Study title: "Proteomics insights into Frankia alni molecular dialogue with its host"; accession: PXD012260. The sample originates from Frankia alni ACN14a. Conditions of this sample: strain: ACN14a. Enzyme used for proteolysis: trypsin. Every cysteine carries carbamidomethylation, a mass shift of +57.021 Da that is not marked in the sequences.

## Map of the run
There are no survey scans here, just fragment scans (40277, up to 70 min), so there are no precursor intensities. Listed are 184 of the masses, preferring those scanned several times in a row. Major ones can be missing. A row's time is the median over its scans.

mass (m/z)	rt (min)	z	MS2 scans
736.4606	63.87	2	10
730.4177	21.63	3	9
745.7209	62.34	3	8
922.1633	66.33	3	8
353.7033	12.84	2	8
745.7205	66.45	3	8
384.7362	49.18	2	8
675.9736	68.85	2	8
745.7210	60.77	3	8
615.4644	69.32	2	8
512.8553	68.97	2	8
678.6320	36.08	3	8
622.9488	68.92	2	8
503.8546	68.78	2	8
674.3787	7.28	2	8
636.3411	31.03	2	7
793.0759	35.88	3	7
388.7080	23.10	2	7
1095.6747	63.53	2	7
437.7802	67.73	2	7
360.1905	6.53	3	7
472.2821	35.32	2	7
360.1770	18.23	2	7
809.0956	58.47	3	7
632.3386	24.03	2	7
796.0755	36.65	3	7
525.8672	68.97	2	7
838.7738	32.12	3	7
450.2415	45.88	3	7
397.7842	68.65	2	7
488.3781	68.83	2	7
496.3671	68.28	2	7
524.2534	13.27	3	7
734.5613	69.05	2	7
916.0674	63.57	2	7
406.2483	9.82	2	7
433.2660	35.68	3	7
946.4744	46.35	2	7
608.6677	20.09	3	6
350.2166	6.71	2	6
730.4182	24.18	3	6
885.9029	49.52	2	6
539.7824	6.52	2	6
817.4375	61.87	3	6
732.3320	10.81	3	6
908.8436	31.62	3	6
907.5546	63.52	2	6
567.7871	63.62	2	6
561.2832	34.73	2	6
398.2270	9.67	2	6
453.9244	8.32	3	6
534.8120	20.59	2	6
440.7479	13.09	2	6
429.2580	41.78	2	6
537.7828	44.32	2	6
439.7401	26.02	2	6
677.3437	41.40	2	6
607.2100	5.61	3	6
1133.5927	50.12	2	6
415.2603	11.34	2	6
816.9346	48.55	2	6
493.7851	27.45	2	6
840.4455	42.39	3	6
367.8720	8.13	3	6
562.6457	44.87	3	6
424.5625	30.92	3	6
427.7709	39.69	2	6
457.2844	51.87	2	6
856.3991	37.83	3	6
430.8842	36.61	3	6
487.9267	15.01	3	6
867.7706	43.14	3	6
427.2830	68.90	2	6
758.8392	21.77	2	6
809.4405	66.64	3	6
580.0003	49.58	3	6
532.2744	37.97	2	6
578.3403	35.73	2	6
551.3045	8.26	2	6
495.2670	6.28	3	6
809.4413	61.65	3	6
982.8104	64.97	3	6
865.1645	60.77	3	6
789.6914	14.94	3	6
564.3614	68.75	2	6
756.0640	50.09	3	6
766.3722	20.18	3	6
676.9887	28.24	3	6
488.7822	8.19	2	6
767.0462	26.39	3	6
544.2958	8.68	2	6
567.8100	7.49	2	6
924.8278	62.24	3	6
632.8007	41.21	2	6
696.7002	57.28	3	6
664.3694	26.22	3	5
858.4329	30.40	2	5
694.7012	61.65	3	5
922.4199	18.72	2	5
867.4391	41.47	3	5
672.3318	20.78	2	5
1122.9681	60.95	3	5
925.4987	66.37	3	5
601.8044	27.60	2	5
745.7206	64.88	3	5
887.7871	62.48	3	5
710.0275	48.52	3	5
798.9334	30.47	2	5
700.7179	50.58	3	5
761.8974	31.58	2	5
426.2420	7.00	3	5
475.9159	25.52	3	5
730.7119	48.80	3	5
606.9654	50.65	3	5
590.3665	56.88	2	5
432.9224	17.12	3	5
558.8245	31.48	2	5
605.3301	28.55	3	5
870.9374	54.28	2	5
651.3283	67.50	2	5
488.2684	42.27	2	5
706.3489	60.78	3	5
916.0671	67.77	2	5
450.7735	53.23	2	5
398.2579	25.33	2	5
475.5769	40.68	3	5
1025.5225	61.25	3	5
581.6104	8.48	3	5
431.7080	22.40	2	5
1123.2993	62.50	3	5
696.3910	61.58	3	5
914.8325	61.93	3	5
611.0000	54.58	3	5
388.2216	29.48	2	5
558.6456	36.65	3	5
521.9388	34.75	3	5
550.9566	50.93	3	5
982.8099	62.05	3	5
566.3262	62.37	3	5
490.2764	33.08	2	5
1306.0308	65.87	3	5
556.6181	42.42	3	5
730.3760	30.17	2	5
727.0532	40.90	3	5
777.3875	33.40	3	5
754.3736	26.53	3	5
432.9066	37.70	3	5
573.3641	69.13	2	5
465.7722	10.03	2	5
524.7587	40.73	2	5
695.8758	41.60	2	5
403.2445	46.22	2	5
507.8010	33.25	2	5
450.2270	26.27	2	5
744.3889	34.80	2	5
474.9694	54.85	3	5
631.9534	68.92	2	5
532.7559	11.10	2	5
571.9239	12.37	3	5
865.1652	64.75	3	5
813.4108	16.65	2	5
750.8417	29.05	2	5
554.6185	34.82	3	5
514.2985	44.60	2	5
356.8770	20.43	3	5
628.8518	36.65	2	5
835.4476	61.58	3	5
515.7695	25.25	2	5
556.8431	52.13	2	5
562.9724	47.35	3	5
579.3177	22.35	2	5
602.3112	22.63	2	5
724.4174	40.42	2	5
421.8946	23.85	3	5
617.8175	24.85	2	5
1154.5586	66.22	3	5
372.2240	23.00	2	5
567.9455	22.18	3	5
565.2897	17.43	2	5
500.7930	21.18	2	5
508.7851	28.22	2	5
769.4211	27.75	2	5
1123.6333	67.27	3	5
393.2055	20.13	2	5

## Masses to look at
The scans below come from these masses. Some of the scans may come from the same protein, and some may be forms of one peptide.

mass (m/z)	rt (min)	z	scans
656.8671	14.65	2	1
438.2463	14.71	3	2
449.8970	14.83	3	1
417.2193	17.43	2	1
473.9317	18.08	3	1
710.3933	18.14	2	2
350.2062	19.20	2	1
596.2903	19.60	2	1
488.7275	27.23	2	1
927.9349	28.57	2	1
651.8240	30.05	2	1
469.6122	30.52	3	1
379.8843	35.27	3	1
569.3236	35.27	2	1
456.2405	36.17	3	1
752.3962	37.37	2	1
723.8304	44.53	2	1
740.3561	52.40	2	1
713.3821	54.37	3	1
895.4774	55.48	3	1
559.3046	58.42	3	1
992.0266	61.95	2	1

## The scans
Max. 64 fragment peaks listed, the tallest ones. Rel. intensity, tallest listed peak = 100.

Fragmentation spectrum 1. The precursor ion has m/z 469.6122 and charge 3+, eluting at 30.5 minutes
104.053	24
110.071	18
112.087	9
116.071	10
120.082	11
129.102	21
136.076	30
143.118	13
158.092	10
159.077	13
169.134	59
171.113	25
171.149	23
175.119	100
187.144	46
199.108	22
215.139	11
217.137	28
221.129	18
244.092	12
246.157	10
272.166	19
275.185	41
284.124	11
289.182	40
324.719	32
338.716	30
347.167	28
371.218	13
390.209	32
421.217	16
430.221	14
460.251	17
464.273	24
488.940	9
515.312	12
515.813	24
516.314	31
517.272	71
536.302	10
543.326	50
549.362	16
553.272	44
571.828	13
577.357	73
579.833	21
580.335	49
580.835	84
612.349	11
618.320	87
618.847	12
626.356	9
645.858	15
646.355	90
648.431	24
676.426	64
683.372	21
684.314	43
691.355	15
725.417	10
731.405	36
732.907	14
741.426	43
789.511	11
Annotated peaks:
175.12: y1 +R
347.17: y3 +GD
460.25: y4 +L
517.27: y5 +G
618.32: y6 +T
731.41: y7 +L
464.27: b4
577.36: b5 +L
289.18: b5++
676.43: b6 +V
338.72: b6++
789.51: b7 +L
158.09: y1-NH3
549.36: a5
648.43: a6
110.07: imm(H)
112.09: imm(R-NH3)
Match: IRHGLVLTGLGDR
ID confidence: high, 99%
Source protein: Polysaccharide biosynthesis protein with aminopeptidase-like domain (FRAAL6242, Q0RCG0)

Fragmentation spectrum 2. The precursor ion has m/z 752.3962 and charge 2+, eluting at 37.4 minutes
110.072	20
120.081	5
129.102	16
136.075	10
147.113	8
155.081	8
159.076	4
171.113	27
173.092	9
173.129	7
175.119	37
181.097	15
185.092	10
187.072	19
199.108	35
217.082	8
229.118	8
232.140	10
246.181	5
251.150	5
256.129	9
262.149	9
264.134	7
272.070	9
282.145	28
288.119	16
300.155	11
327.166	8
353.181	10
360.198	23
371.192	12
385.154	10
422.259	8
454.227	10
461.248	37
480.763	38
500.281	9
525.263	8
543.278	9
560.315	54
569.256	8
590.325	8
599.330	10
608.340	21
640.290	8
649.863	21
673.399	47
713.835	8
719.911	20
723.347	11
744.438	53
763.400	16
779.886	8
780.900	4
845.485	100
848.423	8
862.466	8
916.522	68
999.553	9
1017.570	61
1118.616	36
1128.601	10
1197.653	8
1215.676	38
Annotated peaks:
175.12: y1 +R
232.14: y2 +G
360.20: y4 +GA
461.25: y5 +T
560.32: y6 +V
673.40: y7 +I
744.44: y8 +A
845.49: y9 +T
916.52: y10 +A
1017.57: y11 +T
1118.62: y12 +T
1215.68: y13 +P
608.34: y13++
187.07: b2 +AD
288.12: b3 +T
999.55: y11-H2O
500.28: y11-H2O++
1197.65: y13-H2O
599.33: y13-H2O++
649.86: y14-H2O++
569.26: b6-H2O
640.29: b7-H2O
159.08: a2
155.08: int(TA-H2O)
171.11: int(TP-CO)
173.09: int(TA)
181.10: int(TP-H2O)
199.11: int(TP)
217.08: int(DT)
282.15: int(TPT-H2O)
300.16: int(TPT)
371.19: int(PTTA)
543.28: int(PTTATA)
Match: ADTPTTATAIVTGAGR as its M+1 isotope
ID confidence: high, 99%
Source protein: Short-chain dehydrogenase/reductase (FRAAL6450, Q0RBV7)

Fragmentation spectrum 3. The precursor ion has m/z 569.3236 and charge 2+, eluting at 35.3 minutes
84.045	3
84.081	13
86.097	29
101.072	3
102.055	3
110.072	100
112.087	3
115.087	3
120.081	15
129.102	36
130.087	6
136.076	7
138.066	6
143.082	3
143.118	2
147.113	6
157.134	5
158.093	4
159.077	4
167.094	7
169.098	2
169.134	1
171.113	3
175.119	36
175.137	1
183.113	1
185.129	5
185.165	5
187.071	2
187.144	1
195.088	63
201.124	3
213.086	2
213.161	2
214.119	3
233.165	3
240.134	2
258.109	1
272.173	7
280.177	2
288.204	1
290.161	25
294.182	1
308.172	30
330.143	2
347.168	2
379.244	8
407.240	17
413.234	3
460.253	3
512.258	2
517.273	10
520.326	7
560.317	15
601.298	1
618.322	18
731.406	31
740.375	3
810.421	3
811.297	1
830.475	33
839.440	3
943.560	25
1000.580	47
Against scan 1, this peptide measures about 269.18 Da lighter. Recurring here: that scan's y1, y3, y4, y5, y6 and y7. Moved by the same mass: scan 1's b4 to 195.09 (b2 here), b5 to 308.17 (b3 here), b6 to 407.24 (b4 here), b7 to 520.33 (b5 here).
Annotated peaks:
175.12: y1 +R
347.17: y3 +GD
460.25: y4 +L
517.27: y5 +G
618.32: y6 +T
731.41: y7 +L
830.48: y8 +V
943.56: y9 +L
1000.58: y10 +G
195.09: b2 +HG
308.17: b3 +L
407.24: b4 +V
520.33: b5 +L
158.09: y1-NH3
330.14: y3-NH3
601.30: y6-NH3
290.16: b3-H2O
167.09: a2
280.18: a3
379.24: a4
560.32: prec-H2O++
143.12: int(GL-CO)
159.08: int(TG)
171.11: int(GL)
185.17: int(LV-CO)
213.16: int(LV)
86.10: imm(L/I)
110.07: imm(H)
112.09: imm(R-NH3)
Match: HGLVLTGLGDR
ID confidence: high, 99%
Source protein: Polysaccharide biosynthesis protein with aminopeptidase-like domain (FRAAL6242, Q0RCG0)

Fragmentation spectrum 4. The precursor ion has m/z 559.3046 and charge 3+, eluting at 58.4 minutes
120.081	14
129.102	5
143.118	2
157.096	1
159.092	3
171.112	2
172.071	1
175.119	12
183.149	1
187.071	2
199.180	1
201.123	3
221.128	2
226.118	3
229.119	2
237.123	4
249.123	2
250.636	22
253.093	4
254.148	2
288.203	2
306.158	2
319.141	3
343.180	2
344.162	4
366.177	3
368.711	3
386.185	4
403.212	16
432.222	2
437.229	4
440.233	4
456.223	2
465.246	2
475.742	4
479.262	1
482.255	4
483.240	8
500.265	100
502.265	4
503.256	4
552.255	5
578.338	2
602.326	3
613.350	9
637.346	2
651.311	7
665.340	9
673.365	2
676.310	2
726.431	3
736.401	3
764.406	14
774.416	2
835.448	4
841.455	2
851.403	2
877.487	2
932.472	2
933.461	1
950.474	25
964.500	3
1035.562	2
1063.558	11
Annotated peaks:
175.12: y1 +R
306.16: y2 +M
403.21: y3 +P
500.27: y4 +P
250.64: y4++
613.35: y5 +L
726.43: y6 +L
841.46: y7 +D
437.23: b3 +WLH
552.26: b4 +D
665.34: b5 +L
764.41: b6 +V
835.45: b7 +A
950.47: b8 +D
475.74: b8++
1063.56: b9 +L
637.35: b11++ +LP
386.19: y3-NH3
482.26: y4-H2O
483.24: y4-NH3
736.40: y13-H2O++
932.47: b8-H2O
1035.56: a9
143.12: int(VA-CO)
171.11: int(VA)
187.07: int(AD)
201.12: int(DL-CO)
229.12: int(DL)
253.09: int(HD)
366.18: int(LHD)
465.25: int(HDLV)
479.26: int(LHDL)
159.09: imm(W)
Match: WLHDLVADLLPPMR
ID confidence: high, 99%
Source protein: Polysaccharide biosynthesis protein with aminopeptidase-like domain (FRAAL6242, Q0RCG0)

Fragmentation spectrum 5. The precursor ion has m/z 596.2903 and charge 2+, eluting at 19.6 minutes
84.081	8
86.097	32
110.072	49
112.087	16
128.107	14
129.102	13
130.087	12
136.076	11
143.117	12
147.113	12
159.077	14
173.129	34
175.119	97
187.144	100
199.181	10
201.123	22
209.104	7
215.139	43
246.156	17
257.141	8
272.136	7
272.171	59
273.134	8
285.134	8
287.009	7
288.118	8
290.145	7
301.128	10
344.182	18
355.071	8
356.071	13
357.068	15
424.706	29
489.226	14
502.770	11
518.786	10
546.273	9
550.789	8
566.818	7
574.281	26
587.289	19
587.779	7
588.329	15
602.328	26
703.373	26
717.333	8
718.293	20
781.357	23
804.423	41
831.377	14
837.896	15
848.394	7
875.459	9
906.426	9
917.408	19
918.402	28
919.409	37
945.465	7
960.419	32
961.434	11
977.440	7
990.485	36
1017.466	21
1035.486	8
Annotated peaks:
175.12: y1 +R
290.15: y2 +D
848.39: y6
424.71: y6++
977.44: y7 +E
489.23: y7++
215.14: b2 +TI
344.18: b3 +E
1017.47: b8
272.14: y2-H2O
718.29: y5-NH3
831.38: y6-NH3
960.42: y7-NH3
187.14: a2
587.29: prec-H2O++
587.78: prec-NH3++
86.10: imm(L/I)
112.09: imm(R-NH3)
Match: TIEICERDR
ID confidence: fairly high, 85%
Other candidates: something unlisted, very low, 15%
Source protein: Polysaccharide biosynthesis protein with aminopeptidase-like domain (FRAAL6242, Q0RCG0)

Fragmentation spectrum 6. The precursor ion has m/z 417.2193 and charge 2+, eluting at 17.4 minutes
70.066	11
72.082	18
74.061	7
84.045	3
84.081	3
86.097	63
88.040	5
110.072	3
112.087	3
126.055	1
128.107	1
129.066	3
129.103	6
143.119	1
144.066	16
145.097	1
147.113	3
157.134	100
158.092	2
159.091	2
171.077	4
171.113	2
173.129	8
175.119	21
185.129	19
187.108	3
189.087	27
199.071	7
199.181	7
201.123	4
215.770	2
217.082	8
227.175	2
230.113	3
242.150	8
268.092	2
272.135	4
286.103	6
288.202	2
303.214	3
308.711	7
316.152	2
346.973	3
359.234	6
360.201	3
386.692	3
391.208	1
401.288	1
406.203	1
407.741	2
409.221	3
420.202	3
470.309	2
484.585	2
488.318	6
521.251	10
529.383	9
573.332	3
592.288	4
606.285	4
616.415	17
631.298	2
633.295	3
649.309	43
Annotated peaks:
175.12: y1 +R
420.20: y3 +MN
521.25: y4 +T
592.29: y5 +A
649.31: y6 +G
185.13: b2 +AI
242.15: b3 +G
158.09: y1-NH3
272.14: y2-NH3
631.30: y6-H2O
316.15: y6-H2O++
157.13: a2
129.07: int(GA)
143.12: int(IG-CO)
171.11: int(IG)
230.11: int(GAT)
74.06: imm(T)
86.10: imm(L/I)
112.09: imm(R-NH3)
Match: AIGATMNR
ID confidence: high, 99%
Source protein: Polysaccharide biosynthesis protein with aminopeptidase-like domain (FRAAL6242, Q0RCG0)

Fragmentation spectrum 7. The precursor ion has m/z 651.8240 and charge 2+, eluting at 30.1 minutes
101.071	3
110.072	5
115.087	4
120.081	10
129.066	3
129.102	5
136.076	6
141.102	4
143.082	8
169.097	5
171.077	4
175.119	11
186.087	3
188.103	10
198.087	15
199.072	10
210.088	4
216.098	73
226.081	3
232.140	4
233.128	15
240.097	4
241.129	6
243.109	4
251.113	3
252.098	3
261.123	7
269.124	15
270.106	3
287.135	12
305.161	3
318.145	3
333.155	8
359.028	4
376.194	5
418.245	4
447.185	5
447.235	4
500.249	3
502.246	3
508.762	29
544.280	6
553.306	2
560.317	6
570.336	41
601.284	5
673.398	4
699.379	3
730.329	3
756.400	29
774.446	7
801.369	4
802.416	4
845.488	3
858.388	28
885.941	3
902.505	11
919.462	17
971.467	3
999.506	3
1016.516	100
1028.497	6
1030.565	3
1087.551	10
Annotated peaks:
175.12: y1 +R
232.14: y2 +G
570.34: y5 +PQL
699.38: y6 +E
756.40: y7 +G
919.46: y8 +Y
1016.52: y9 +P
508.76: y9++
1087.55: y10 +A
544.28: y10++
216.10: b2 +NT
287.14: b3 +A
553.31: y5-NH3
500.25: y9-NH3++
198.09: b2-H2O
199.07: b2-NH3
269.12: b3-H2O
270.11: b3-NH3
188.10: a2
141.10: int(AP-CO)
169.10: int(AP)
233.13: int(PY-CO)
261.12: int(PY)
318.15: int(PYG)
447.19: int(PYGE)
101.07: imm(Q)
136.08: imm(Y)
Match: NTAPYGEPQLGR
ID confidence: high, 99%
Source protein: Polysaccharide biosynthesis protein with aminopeptidase-like domain (FRAAL6242, Q0RCG0)

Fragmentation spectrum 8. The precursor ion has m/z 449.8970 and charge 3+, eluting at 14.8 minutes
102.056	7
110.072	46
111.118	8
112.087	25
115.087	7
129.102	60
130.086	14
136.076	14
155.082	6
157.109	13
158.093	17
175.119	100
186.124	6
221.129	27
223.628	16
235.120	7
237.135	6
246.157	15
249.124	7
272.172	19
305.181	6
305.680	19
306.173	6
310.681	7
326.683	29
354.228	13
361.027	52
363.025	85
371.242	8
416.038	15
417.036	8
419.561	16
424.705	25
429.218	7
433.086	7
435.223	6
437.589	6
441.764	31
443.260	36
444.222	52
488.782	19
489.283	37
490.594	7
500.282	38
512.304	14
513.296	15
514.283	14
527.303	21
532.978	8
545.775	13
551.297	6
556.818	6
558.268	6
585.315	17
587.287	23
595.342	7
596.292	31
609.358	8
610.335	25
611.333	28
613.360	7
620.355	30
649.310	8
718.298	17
Compared with scan 5, this peptide measures about 156.10 Da heavier. The peaks in common include that scan's y1 and y6++. Moved by the same mass: scan 5's b2 to 371.24 (b3 here), b3 to 500.28 (b4 here).
Annotated peaks:
175.12: y1 +R
223.63: y3++ +RD
424.71: y6++ +ICE
545.78: y8++ +IE
596.29: y9++ +T
371.24: b3 +RTI
186.12: b3++
500.28: b4 +E
613.36: b5 +I
587.29: b9++
157.11: y1-H2O
158.09: y1-NH3
429.22: y3-NH3
558.27: y4-NH3
718.30: y5-NH3
444.22: prec-NH3+++
102.06: imm(E)
112.09: imm(R-NH3)
Match: RTIEICERDR
ID confidence: high, 99%
Source protein: Polysaccharide biosynthesis protein with aminopeptidase-like domain (FRAAL6242, Q0RCG0)

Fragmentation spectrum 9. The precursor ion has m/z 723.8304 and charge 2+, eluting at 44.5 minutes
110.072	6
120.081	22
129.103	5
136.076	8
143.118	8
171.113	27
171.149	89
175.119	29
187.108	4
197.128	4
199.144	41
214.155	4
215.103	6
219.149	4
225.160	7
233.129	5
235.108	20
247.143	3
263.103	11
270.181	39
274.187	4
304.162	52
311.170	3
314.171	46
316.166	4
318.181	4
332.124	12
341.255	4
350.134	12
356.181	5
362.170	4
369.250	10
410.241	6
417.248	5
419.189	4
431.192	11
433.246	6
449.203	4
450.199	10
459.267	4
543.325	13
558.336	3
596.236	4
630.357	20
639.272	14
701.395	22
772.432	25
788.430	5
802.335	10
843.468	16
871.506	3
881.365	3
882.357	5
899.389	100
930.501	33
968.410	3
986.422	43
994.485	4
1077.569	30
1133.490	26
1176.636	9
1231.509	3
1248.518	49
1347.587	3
Annotated peaks:
175.12: y1 +R
304.16: y2 +E
419.19: y3 +D
639.27: y5 +GY
802.34: y6 +Y
899.39: y7 +P
450.20: y7++
986.42: y8 +S
1133.49: y9 +F
1248.52: y10 +D
1347.59: y11 +V
199.14: b2 +VV
314.17: b3 +D
882.36: y7-NH3
968.41: y8-H2O
171.15: a2
187.11: int(VD-CO)
215.10: int(VD)
235.11: int(FS)
263.10: int(DF)
332.12: int(DFS-H2O)
350.13: int(DFS)
362.17: int(VDF)
449.20: int(VDFS)
596.24: int(PYGYD)
120.08: imm(F)
136.08: imm(Y)
Match: VVDFSPYGYDER
ID confidence: high, 99%
Source protein: Polysaccharide biosynthesis protein with aminopeptidase-like domain (FRAAL6242, Q0RCG0)
Further peaks fit a co-eluting peptide: AVVVFSAAASPATVR (2+), giving b2 171.11, b3 270.18, y2 274.19, b4 369.25, y5 543.33, y6 630.36, y7 701.40, y8 772.43, y9 843.47, y10 930.50, y11 1077.57, y12 1176.64

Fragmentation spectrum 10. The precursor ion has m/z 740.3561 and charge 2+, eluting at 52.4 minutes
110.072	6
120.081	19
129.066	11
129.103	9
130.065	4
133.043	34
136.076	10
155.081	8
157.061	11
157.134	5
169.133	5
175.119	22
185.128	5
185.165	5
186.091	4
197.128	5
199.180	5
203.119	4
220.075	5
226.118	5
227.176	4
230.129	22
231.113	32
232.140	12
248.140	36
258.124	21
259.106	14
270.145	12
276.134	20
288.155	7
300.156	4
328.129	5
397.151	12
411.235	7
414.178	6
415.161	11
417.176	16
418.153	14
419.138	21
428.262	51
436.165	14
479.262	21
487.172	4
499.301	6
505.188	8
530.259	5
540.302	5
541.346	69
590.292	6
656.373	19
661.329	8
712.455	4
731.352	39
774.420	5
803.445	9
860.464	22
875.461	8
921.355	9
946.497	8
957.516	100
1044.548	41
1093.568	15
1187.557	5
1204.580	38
Annotated peaks:
175.12: y1 +R
232.14: y2 +G
428.26: y4 +PV
541.35: y5 +L
656.37: y6 +D
803.45: y7 +F
860.46: y8 +G
957.52: y9 +P
479.26: y9++
1044.55: y10 +S
1204.58: y11 +C
276.13: b2 +QF
436.17: b3 +C
411.24: y4-NH3
1187.56: y11-NH3
258.12: b2-H2O
259.11: b2-NH3
418.15: b3-H2O
419.14: b3-NH3
505.19: b4-H2O
921.36: b8-H2O
248.14: a2
731.35: prec-H2O++
155.08: int(PG)
169.13: int(PV-CO)
197.13: int(PV)
417.18: int(PGFD)
530.26: int(PGFDL)
120.08: imm(F)
133.04: imm(C(cam))
Match: QFCSPGFDLPVGR
ID confidence: high, 99%
Source protein: Polysaccharide biosynthesis protein with aminopeptidase-like domain (FRAAL6242, Q0RCG0)
Further peaks fit a co-eluting peptide: SSLVFATIAAESQR (2+), giving b3 288.16, y5 590.29, y6 661.33, y8 875.46, y9 946.50, y10 1093.57

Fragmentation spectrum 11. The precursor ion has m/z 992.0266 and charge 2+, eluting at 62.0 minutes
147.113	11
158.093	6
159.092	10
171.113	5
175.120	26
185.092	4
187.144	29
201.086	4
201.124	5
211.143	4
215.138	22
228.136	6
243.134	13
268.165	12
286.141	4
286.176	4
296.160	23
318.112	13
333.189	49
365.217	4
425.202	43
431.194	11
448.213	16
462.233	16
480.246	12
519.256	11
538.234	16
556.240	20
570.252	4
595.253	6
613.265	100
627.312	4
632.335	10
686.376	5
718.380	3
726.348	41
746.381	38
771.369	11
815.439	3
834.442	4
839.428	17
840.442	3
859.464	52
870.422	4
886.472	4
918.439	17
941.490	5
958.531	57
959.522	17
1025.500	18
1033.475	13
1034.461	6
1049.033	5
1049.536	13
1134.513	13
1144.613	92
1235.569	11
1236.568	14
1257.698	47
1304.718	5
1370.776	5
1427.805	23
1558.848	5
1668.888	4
Annotated peaks:
175.12: y1 +R
333.19: y3 +GT
448.21: y4 +D
519.26: y5 +A
632.34: y6 +L
746.38: y7 +N
859.46: y8 +L
958.53: y9 +V
1144.61: y10 +W
1257.70: y11 +L
1370.78: y12 +L
1427.81: y13 +G
1558.85: y14 +M
296.16: b3 +(-17.03)-QAI
425.20: b4 +E
556.24: b5 +M
613.27: b6 +G
726.35: b7 +L
839.43: b8 +L
1025.50: b9 +W
158.09: y1-NH3
431.19: y4-NH3
538.23: b5-H2O
595.25: b6-H2O
268.17: a3
171.11: int(GL)
215.14: int(IE-CO)
228.14: int(LN)
243.13: int(IE)
318.11: int(EMG)
159.09: imm(W)
Match: (-17.03)-QAIEMGLLWVLNLADGTR
ID confidence: high, 99%
Source protein: Polysaccharide biosynthesis protein with aminopeptidase-like domain (FRAAL6242, Q0RCG0)

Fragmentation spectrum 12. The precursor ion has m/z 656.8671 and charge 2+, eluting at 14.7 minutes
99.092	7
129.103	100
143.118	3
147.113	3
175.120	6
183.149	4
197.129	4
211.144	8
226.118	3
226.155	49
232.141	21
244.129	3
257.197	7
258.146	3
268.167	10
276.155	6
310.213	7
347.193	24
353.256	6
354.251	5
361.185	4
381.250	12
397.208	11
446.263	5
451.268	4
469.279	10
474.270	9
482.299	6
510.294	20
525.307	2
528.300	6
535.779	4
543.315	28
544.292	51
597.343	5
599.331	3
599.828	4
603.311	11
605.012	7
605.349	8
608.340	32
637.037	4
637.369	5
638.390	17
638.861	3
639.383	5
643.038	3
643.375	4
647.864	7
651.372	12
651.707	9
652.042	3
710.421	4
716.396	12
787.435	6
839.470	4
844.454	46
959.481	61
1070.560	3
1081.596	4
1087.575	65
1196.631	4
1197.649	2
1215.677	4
Annotated peaks:
175.12: y1 +R
232.14: y2 +G
361.19: y3 +E
474.27: y4 +I
603.31: y5 +E
716.40: y6 +I
787.44: y7 +A
844.45: y8 +G
959.48: y9 +D
1087.58: y10 +K
544.29: y10++
1215.68: y11 +K
608.34: y11++
226.16: b2 +PK
354.25: b3 +K
469.28: b4 +D
597.34: b6 +GA
710.42: b7 +I
839.47: b8 +E
1081.60: b10 +IE
1070.56: y10-NH3
535.78: y10-NH3++
1197.65: y11-H2O
599.33: y11-H2O++
599.83: y11-NH3++
451.27: b4-H2O
647.86: prec-H2O++
244.13: int(KD)
257.20: int(KK)
Match: PKKDGAIEIEGR
ID confidence: high, 99%
Source protein: Translation initiation factor IF-1 (infA, Q0RRP8)

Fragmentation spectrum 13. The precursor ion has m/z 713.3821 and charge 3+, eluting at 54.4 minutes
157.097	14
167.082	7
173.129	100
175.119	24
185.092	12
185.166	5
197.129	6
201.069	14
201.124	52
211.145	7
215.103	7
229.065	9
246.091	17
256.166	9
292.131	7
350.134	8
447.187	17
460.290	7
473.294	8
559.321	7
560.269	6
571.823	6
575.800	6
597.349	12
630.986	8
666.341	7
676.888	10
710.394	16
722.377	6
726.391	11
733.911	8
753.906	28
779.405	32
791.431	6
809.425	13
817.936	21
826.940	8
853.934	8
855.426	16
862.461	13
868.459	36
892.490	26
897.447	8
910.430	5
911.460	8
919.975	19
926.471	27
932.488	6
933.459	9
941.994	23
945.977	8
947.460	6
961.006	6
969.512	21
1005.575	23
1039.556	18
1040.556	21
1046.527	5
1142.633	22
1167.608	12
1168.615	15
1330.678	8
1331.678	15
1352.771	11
Annotated peaks:
175.12: y1 +R
559.32: y5
722.38: y6 +Y
779.41: y7 +G
892.49: y8 +L
1005.58: y9 +L
1142.63: y10 +H
571.82: y10++
1352.77: y12 +PL
676.89: y12++
733.91: y13++ +N
791.43: y14++ +D
826.94: y15++ +A
862.46: y16++ +A
919.98: y17++ +D
969.51: y18++ +V
201.12: b2 +TV
817.94: y15-H2O++
911.46: y17-NH3++
173.13: a2
197.13: int(PV)
211.15: int(PL)
215.10: int(VD)
Match: TVVDAADNPLHLLGYSTPVR
ID confidence: high, 99%
Source protein: Polysaccharide biosynthesis protein with aminopeptidase-like domain (FRAAL6242, Q0RCG0)
Further peaks fit a co-eluting peptide: MNPSFDLYQLAEEHTALR (3+), giving b2 246.09, y4 460.29, y5 597.35, y6 726.39, y8 926.47, y9 1039.56, y10 1167.61, y11 1330.68

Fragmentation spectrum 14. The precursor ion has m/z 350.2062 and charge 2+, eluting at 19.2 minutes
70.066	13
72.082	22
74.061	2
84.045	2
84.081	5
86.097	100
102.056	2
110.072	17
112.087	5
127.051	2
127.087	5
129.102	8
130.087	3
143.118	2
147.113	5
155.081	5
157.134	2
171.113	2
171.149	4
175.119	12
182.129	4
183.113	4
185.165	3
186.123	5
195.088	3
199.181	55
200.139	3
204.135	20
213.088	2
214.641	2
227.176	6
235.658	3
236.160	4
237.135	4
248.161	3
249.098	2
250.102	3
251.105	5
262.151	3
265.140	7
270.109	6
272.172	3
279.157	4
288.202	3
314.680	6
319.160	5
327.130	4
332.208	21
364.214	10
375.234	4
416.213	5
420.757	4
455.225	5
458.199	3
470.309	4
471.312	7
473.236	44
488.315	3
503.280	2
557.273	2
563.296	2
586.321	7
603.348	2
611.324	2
Annotated peaks:
147.11: y1 +K
204.14: y2 +G
319.16: y3 +D
416.21: y4 +P
473.24: y5 +G
586.32: y6 +I
227.18: b2 +LI
129.10: y1-H2O
130.09: y1-NH3
186.12: y2-H2O
455.23: y5-H2O
199.18: a2
127.09: int(GP-CO)
143.12: int(IG-CO)
155.08: int(GP)
171.11: int(IG)
213.09: int(PD)
270.11: int(GPD)
327.13: int(GPDG)
70.07: imm(P)
84.08: imm(K-NH3)
86.10: imm(L/I)
Match: LIGPDGK
ID confidence: high, 99%
Source protein: Polysaccharide biosynthesis protein with aminopeptidase-like domain (FRAAL6242, Q0RCG0)

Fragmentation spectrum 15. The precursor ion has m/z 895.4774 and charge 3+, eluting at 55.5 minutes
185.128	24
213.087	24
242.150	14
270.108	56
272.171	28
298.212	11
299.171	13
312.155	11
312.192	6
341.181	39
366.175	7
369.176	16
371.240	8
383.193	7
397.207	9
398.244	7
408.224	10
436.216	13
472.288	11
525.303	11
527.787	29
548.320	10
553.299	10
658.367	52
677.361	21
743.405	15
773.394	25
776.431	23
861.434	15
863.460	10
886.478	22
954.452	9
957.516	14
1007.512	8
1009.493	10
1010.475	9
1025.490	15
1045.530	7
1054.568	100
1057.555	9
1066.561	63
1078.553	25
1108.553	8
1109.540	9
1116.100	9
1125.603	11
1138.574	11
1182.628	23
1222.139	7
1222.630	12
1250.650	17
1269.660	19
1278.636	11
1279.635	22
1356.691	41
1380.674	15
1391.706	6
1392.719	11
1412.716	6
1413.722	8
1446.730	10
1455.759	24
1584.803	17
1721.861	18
Annotated peaks:
272.17: y2 +PR
371.24: y3 +V
472.29: y4 +T
658.37: y5 +W
773.39: y6 +D
886.48: y7 +L
957.52: y8 +A
1054.57: y9 +P
527.79: y9++
1125.60: y10 +A
1182.63: y11 +G
1269.66: y12 +S
1356.69: y13 +S
1455.76: y14 +V
1584.80: y15 +E
1721.86: y16 +H
861.43: y16++
1066.56: y20++
1116.10: y21++ +V
1222.14: y23++ +PD
1250.65: y24++ +G
185.13: b2 +AL
242.15: b3 +G
553.30: b6 +PDV
1057.56: y20-H2O++
436.22: b5-H2O
525.30: a6
213.09: int(PD)
270.11: int(GPD)
312.16: int(PDV)
312.19: int(PLT)
366.18: int(VHE)
369.18: int(GPDV)
383.19: int(LGPD)
397.21: int(PALD)
548.32: int(PLTVH)
677.36: int(PLTVHE)
Match: ALGPDVPLTVHEVSSGAPALDWTVPR
ID confidence: high, 99%
Source protein: Polysaccharide biosynthesis protein with aminopeptidase-like domain (FRAAL6242, Q0RCG0)

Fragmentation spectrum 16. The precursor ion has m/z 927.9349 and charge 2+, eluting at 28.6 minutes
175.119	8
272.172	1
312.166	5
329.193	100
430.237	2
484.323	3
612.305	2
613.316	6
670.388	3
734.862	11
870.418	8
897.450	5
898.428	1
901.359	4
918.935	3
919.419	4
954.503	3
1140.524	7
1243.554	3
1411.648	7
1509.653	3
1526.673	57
Annotated peaks:
175.12: y1 +R
329.19: y3 +PG
612.31: y6 +PAD
954.50: y10
613.32: y12++ +RD
734.86: y15++ +AGD
870.42: y18++ +VGD
901.36: b9
1243.55: b13
1411.65: b15 +PA
1526.67: b16 +D
312.17: y3-NH3
1509.65: b16-NH3
918.94: prec-H2O++
919.42: prec-NH3++
Match: DVGDAGDRDGTALPADPGR
ID confidence: fairly high, 90%
Source protein: Polysaccharide biosynthesis protein with aminopeptidase-like domain (FRAAL6242, Q0RCG0)

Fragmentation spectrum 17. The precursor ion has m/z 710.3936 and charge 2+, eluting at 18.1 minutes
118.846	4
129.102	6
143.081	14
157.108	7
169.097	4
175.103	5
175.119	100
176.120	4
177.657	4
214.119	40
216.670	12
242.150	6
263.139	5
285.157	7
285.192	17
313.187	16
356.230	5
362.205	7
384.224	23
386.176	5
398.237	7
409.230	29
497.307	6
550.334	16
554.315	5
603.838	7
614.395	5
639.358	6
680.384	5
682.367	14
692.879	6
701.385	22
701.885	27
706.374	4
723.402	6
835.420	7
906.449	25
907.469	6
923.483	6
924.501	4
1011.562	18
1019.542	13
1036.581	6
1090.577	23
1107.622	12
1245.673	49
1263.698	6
Annotated peaks:
175.12: y1 +R
409.23: y3 +PH
723.40: y6 +TGR
923.48: y8 +AE
603.84: y11++ +VAL
639.36: y12++ +A
143.08: b2 +AA
214.12: b3 +A
313.19: b4 +V
384.22: b5 +A
497.31: b6 +L
1011.56: b11
1245.67: b13 +PH
157.11: y1-H2O
706.37: y6-NH3
835.42: y7-NH3
906.45: y8-NH3
1019.54: y9-NH3
1090.58: y10-NH3
550.33: b7-H2O
285.19: a4
356.23: a5
701.39: prec-H2O++
701.89: prec-NH3++
242.15: int(AAV)
Match: AAAVALAETGRPHR
ID confidence: high, 99%
Source protein: Polysaccharide biosynthesis protein with aminopeptidase-like domain (FRAAL6242, Q0RCG0)

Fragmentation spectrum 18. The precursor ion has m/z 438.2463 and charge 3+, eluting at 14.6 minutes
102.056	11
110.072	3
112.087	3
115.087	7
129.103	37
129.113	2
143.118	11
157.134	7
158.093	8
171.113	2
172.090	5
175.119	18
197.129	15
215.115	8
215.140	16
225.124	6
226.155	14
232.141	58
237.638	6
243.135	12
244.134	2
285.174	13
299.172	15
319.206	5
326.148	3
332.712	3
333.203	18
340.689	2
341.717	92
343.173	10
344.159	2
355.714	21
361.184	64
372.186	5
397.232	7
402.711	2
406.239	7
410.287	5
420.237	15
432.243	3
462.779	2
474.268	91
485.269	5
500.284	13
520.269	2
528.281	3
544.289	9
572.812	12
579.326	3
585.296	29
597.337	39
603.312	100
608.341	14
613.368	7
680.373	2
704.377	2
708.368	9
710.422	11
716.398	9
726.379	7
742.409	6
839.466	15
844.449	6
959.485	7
Same neutral mass as scan 12, at another charge and at about the same time. Shared peaks include that scan's y3, y4, y5, y6, y8, y9, y10++ and y11++.
Annotated peaks:
175.12: y1 +R
232.14: y2 +G
361.18: y3 +E
474.27: y4 +I
237.64: y4++
603.31: y5 +E
716.40: y6 +I
844.45: y8 +GA
959.49: y9 +D
544.29: y10++ +K
608.34: y11++ +K
226.16: b2 +PK
597.34: b6
299.17: b6++
710.42: b7 +I
355.71: b7++
839.47: b8 +E
420.24: b8++
158.09: y1-NH3
215.12: y2-NH3
343.17: y3-H2O
344.16: y3-NH3
172.09: y3-H2O++
585.30: y5-H2O
579.33: b6-H2O
432.24: prec-H2O+++
215.14: int(IE-CO)
225.12: int(IE-H2O)
243.14: int(IE)
372.19: int(KDGA)
102.06: imm(E)
112.09: imm(R-NH3)
129.11: imm(R)
Match: PKKDGAIEIEGR
ID confidence: high, 99%
Source protein: Translation initiation factor IF-1 (infA, Q0RRP8)

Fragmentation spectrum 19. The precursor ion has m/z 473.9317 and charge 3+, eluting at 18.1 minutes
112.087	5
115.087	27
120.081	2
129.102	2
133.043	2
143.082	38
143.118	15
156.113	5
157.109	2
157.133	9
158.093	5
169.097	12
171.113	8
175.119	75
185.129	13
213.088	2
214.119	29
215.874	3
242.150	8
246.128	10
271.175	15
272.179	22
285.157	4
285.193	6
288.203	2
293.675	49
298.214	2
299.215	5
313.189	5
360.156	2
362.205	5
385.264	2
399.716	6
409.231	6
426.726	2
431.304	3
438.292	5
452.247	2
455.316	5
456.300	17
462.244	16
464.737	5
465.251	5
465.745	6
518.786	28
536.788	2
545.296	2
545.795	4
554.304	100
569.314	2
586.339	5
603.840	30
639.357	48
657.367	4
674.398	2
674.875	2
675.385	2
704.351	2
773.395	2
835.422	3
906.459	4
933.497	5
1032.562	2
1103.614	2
The same neutral mass as scan 17, in a different charge state and at about the same time. The peaks in common include scan 17's b2, b3, b4, y1, y3, y11++ and y12++.
Annotated peaks:
175.12: y1 +R
409.23: y3 +PH
362.21: y6++ +TGR
426.73: y7++ +E
462.24: y8++ +A
518.79: y9++ +L
554.30: y10++ +A
603.84: y11++ +V
639.36: y12++ +A
674.88: y13++ +A
143.08: b2 +AA
214.12: b3 +A
313.19: b4 +V
157.11: y1-H2O
158.09: y1-NH3
835.42: y7-NH3
906.46: y8-NH3
545.30: y10-H2O++
115.09: a2
285.19: a4
143.12: int(AV-CO)
157.13: int(AL-CO)
171.11: int(AV)
185.13: int(AL)
242.15: int(AAV)
112.09: imm(R-NH3)
Match: AAAVALAETGRPHR
ID confidence: high, 99%
Source protein: Polysaccharide biosynthesis protein with aminopeptidase-like domain (FRAAL6242, Q0RCG0)

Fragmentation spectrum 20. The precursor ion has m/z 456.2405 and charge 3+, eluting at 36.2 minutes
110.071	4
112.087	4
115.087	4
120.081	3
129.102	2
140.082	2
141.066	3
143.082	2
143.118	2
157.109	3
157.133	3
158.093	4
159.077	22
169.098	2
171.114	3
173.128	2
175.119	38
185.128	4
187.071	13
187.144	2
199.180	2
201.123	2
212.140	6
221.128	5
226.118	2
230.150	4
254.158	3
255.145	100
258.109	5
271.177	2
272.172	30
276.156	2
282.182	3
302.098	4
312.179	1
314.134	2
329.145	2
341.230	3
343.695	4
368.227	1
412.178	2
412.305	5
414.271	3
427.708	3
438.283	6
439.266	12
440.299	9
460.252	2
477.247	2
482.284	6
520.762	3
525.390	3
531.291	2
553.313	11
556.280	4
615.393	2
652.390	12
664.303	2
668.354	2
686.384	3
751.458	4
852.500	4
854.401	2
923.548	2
Annotated peaks:
175.12: y1 +R
312.18: y2 +H
482.28: y4 +GI
652.39: y6 +VA
751.46: y7 +V
852.50: y8 +T
923.55: y9 +A
187.07: b2 +DA
302.10: b3 +D
157.11: y1-H2O
158.09: y1-NH3
159.08: a2
258.11: int(ADA)
329.15: int(ADAA)
110.07: imm(H)
112.09: imm(R-NH3)
Match: DADAAATVVAGIHR
ID confidence: high, 99%
Source protein: Short-chain dehydrogenase/reductase (FRAAL6450, Q0RBV7)

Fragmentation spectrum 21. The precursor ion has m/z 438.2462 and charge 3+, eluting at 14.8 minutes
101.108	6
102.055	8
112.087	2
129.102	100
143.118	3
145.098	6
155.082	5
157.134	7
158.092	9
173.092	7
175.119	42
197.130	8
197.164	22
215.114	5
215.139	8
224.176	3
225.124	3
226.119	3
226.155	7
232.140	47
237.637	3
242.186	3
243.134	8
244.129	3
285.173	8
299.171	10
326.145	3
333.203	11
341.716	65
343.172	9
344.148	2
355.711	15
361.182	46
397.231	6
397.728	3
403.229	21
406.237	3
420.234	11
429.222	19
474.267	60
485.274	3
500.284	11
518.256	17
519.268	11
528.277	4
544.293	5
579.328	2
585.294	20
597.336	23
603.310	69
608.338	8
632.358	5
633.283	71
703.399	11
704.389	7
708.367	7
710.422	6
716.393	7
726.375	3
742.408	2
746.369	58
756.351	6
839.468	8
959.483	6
Same precursor as scan 18 and at about the same time. Recurring here: that scan's y3, y4, y4++, y5, y6, y9, y10++ and y11++.
Annotated peaks:
175.12: y1 +R
232.14: y2 +G
361.18: y3 +E
474.27: y4 +I
237.64: y4++
603.31: y5 +E
716.39: y6 +I
959.48: y9 +DGA
544.29: y10++ +K
608.34: y11++ +K
226.16: b2 +PK
597.34: b6
299.17: b6++
710.42: b7 +I
355.71: b7++
839.47: b8 +E
420.23: b8++
158.09: y1-NH3
215.11: y2-NH3
343.17: y3-H2O
585.29: y5-H2O
579.33: b6-H2O
215.14: int(IE-CO)
225.12: int(IE-H2O)
243.13: int(IE)
244.13: int(KD)
101.11: imm(K)
102.06: imm(E)
112.09: imm(R-NH3)
Match: PKKDGAIEIEGR
ID confidence: high, 99%
Source protein: Translation initiation factor IF-1 (infA, Q0RRP8)

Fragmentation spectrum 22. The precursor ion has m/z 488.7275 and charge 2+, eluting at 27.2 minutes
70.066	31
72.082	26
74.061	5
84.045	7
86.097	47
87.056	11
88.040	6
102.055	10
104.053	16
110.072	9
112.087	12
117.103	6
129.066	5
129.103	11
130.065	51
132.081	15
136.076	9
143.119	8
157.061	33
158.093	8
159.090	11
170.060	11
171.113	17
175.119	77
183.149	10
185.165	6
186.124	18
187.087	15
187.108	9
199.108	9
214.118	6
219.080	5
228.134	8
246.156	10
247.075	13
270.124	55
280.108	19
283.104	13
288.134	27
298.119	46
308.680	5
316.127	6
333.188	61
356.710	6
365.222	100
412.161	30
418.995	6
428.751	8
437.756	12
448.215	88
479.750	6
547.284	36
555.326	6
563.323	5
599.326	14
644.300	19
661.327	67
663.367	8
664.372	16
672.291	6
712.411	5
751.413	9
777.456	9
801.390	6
Annotated peaks:
175.12: y1 +R
246.16: y2 +A
333.19: y3 +S
448.22: y4 +D
547.28: y5 +V
661.33: y6 +N
316.13: b2 +EW
158.09: y1-NH3
644.30: y6-NH3
298.12: b2-H2O
412.16: b3-H2O
102.06: a1
288.13: a2
186.12: int(NV-CO)
214.12: int(NV)
72.08: imm(V)
84.05: imm(E-H2O)
87.06: imm(N)
88.04: imm(D)
112.09: imm(R-NH3)
159.09: imm(W)
Match: EWNVDSAR
ID confidence: high, 99%
Source protein: Polysaccharide biosynthesis protein with aminopeptidase-like domain (FRAAL6242, Q0RCG0)

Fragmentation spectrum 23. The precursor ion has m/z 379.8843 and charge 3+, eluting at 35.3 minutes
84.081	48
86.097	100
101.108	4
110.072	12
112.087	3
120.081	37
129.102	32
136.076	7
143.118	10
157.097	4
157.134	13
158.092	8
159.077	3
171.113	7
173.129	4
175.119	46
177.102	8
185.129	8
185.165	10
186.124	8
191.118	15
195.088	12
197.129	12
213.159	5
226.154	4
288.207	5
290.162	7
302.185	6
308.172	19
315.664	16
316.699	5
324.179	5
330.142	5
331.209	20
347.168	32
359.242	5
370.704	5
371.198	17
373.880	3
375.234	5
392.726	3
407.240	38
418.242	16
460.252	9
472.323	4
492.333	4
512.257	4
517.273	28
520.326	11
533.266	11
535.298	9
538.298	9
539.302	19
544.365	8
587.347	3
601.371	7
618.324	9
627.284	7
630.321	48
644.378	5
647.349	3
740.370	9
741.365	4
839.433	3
The same neutral mass as scan 3, at another charge and at about the same time. Recurring here: scan 3's b3, b4, b5, y1, y3, y4, y5 and y6.
Annotated peaks:
175.12: y1 +R
347.17: y3 +GD
460.25: y4 +L
517.27: y5 +G
618.32: y6 +T
195.09: b2 +HG
308.17: b3 +L
407.24: b4 +V
520.33: b5 +L
158.09: y1-NH3
330.14: y3-NH3
290.16: b3-H2O
302.19: b6-H2O++
492.33: a5
373.88: prec-H2O+++
143.12: int(GL-CO)
159.08: int(TG)
171.11: int(GL)
185.17: int(LV-CO)
213.16: int(LV)
86.10: imm(L/I)
110.07: imm(H)
112.09: imm(R-NH3)
Match: HGLVLTGLGDR
ID confidence: high, 99%
Source protein: Polysaccharide biosynthesis protein with aminopeptidase-like domain (FRAAL6242, Q0RCG0)

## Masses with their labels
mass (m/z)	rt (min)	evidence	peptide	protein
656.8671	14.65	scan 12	PKKDGAIEIEGR	infA
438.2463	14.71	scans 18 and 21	PKKDGAIEIEGR	infA
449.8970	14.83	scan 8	RTIEICERDR	Polysaccharide biosynthesis protein with aminopeptidase-like domain (Q0RCG0)
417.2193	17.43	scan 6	AIGATMNR	Polysaccharide biosynthesis protein with aminopeptidase-like domain (Q0RCG0)
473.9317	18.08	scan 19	AAAVALAETGRPHR	Polysaccharide biosynthesis protein with aminopeptidase-like domain (Q0RCG0)
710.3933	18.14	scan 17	AAAVALAETGRPHR	Polysaccharide biosynthesis protein with aminopeptidase-like domain (Q0RCG0)
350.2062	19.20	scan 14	LIGPDGK	Polysaccharide biosynthesis protein with aminopeptidase-like domain (Q0RCG0)
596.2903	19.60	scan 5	TIEICERDR	Polysaccharide biosynthesis protein with aminopeptidase-like domain (Q0RCG0)
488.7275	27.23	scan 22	EWNVDSAR	Polysaccharide biosynthesis protein with aminopeptidase-like domain (Q0RCG0)
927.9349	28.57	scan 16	DVGDAGDRDGTALPADPGR	Polysaccharide biosynthesis protein with aminopeptidase-like domain (Q0RCG0)
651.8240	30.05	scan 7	NTAPYGEPQLGR	Polysaccharide biosynthesis protein with aminopeptidase-like domain (Q0RCG0)
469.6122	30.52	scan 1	IRHGLVLTGLGDR	Polysaccharide biosynthesis protein with aminopeptidase-like domain (Q0RCG0)
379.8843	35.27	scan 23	HGLVLTGLGDR	Polysaccharide biosynthesis protein with aminopeptidase-like domain (Q0RCG0)
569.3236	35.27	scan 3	HGLVLTGLGDR	Polysaccharide biosynthesis protein with aminopeptidase-like domain (Q0RCG0)
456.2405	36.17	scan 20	DADAAATVVAGIHR	Short-chain dehydrogenase/reductase (Q0RBV7)
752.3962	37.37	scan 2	ADTPTTATAIVTGAGR as its M+1 isotope	Short-chain dehydrogenase/reductase (Q0RBV7)
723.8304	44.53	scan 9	VVDFSPYGYDER	Polysaccharide biosynthesis protein with aminopeptidase-like domain (Q0RCG0)
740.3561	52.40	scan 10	QFCSPGFDLPVGR	Polysaccharide biosynthesis protein with aminopeptidase-like domain (Q0RCG0)
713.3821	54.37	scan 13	TVVDAADNPLHLLGYSTPVR	Polysaccharide biosynthesis protein with aminopeptidase-like domain (Q0RCG0)
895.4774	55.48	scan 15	ALGPDVPLTVHEVSSGAPALDWTVPR	Polysaccharide biosynthesis protein with aminopeptidase-like domain (Q0RCG0)
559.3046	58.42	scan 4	WLHDLVADLLPPMR	Polysaccharide biosynthesis protein with aminopeptidase-like domain (Q0RCG0)
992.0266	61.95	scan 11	(-17.03)-QAIEMGLLWVLNLADGTR	Polysaccharide biosynthesis protein with aminopeptidase-like domain (Q0RCG0)

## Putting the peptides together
- Scans 1, 3, 4, 5, 6, 7, 8, 9, 10, 11, 13, 14, 15, 16, 17, 19, 22 and 23: 16 peptides of Polysaccharide biosynthesis protein with aminopeptidase-like domain (FRAAL6242, Q0RCG0). These scans cover residues 28-60, 77-137, 278-290, 308-346, 382-391, 395-406 and 412-437 of its 479 residues.
- Scans 2 and 20: 2 peptides of Short-chain dehydrogenase/reductase (FRAAL6450, Q0RBV7). These scans cover residues 2-17 and 41-54 of its 259 residues.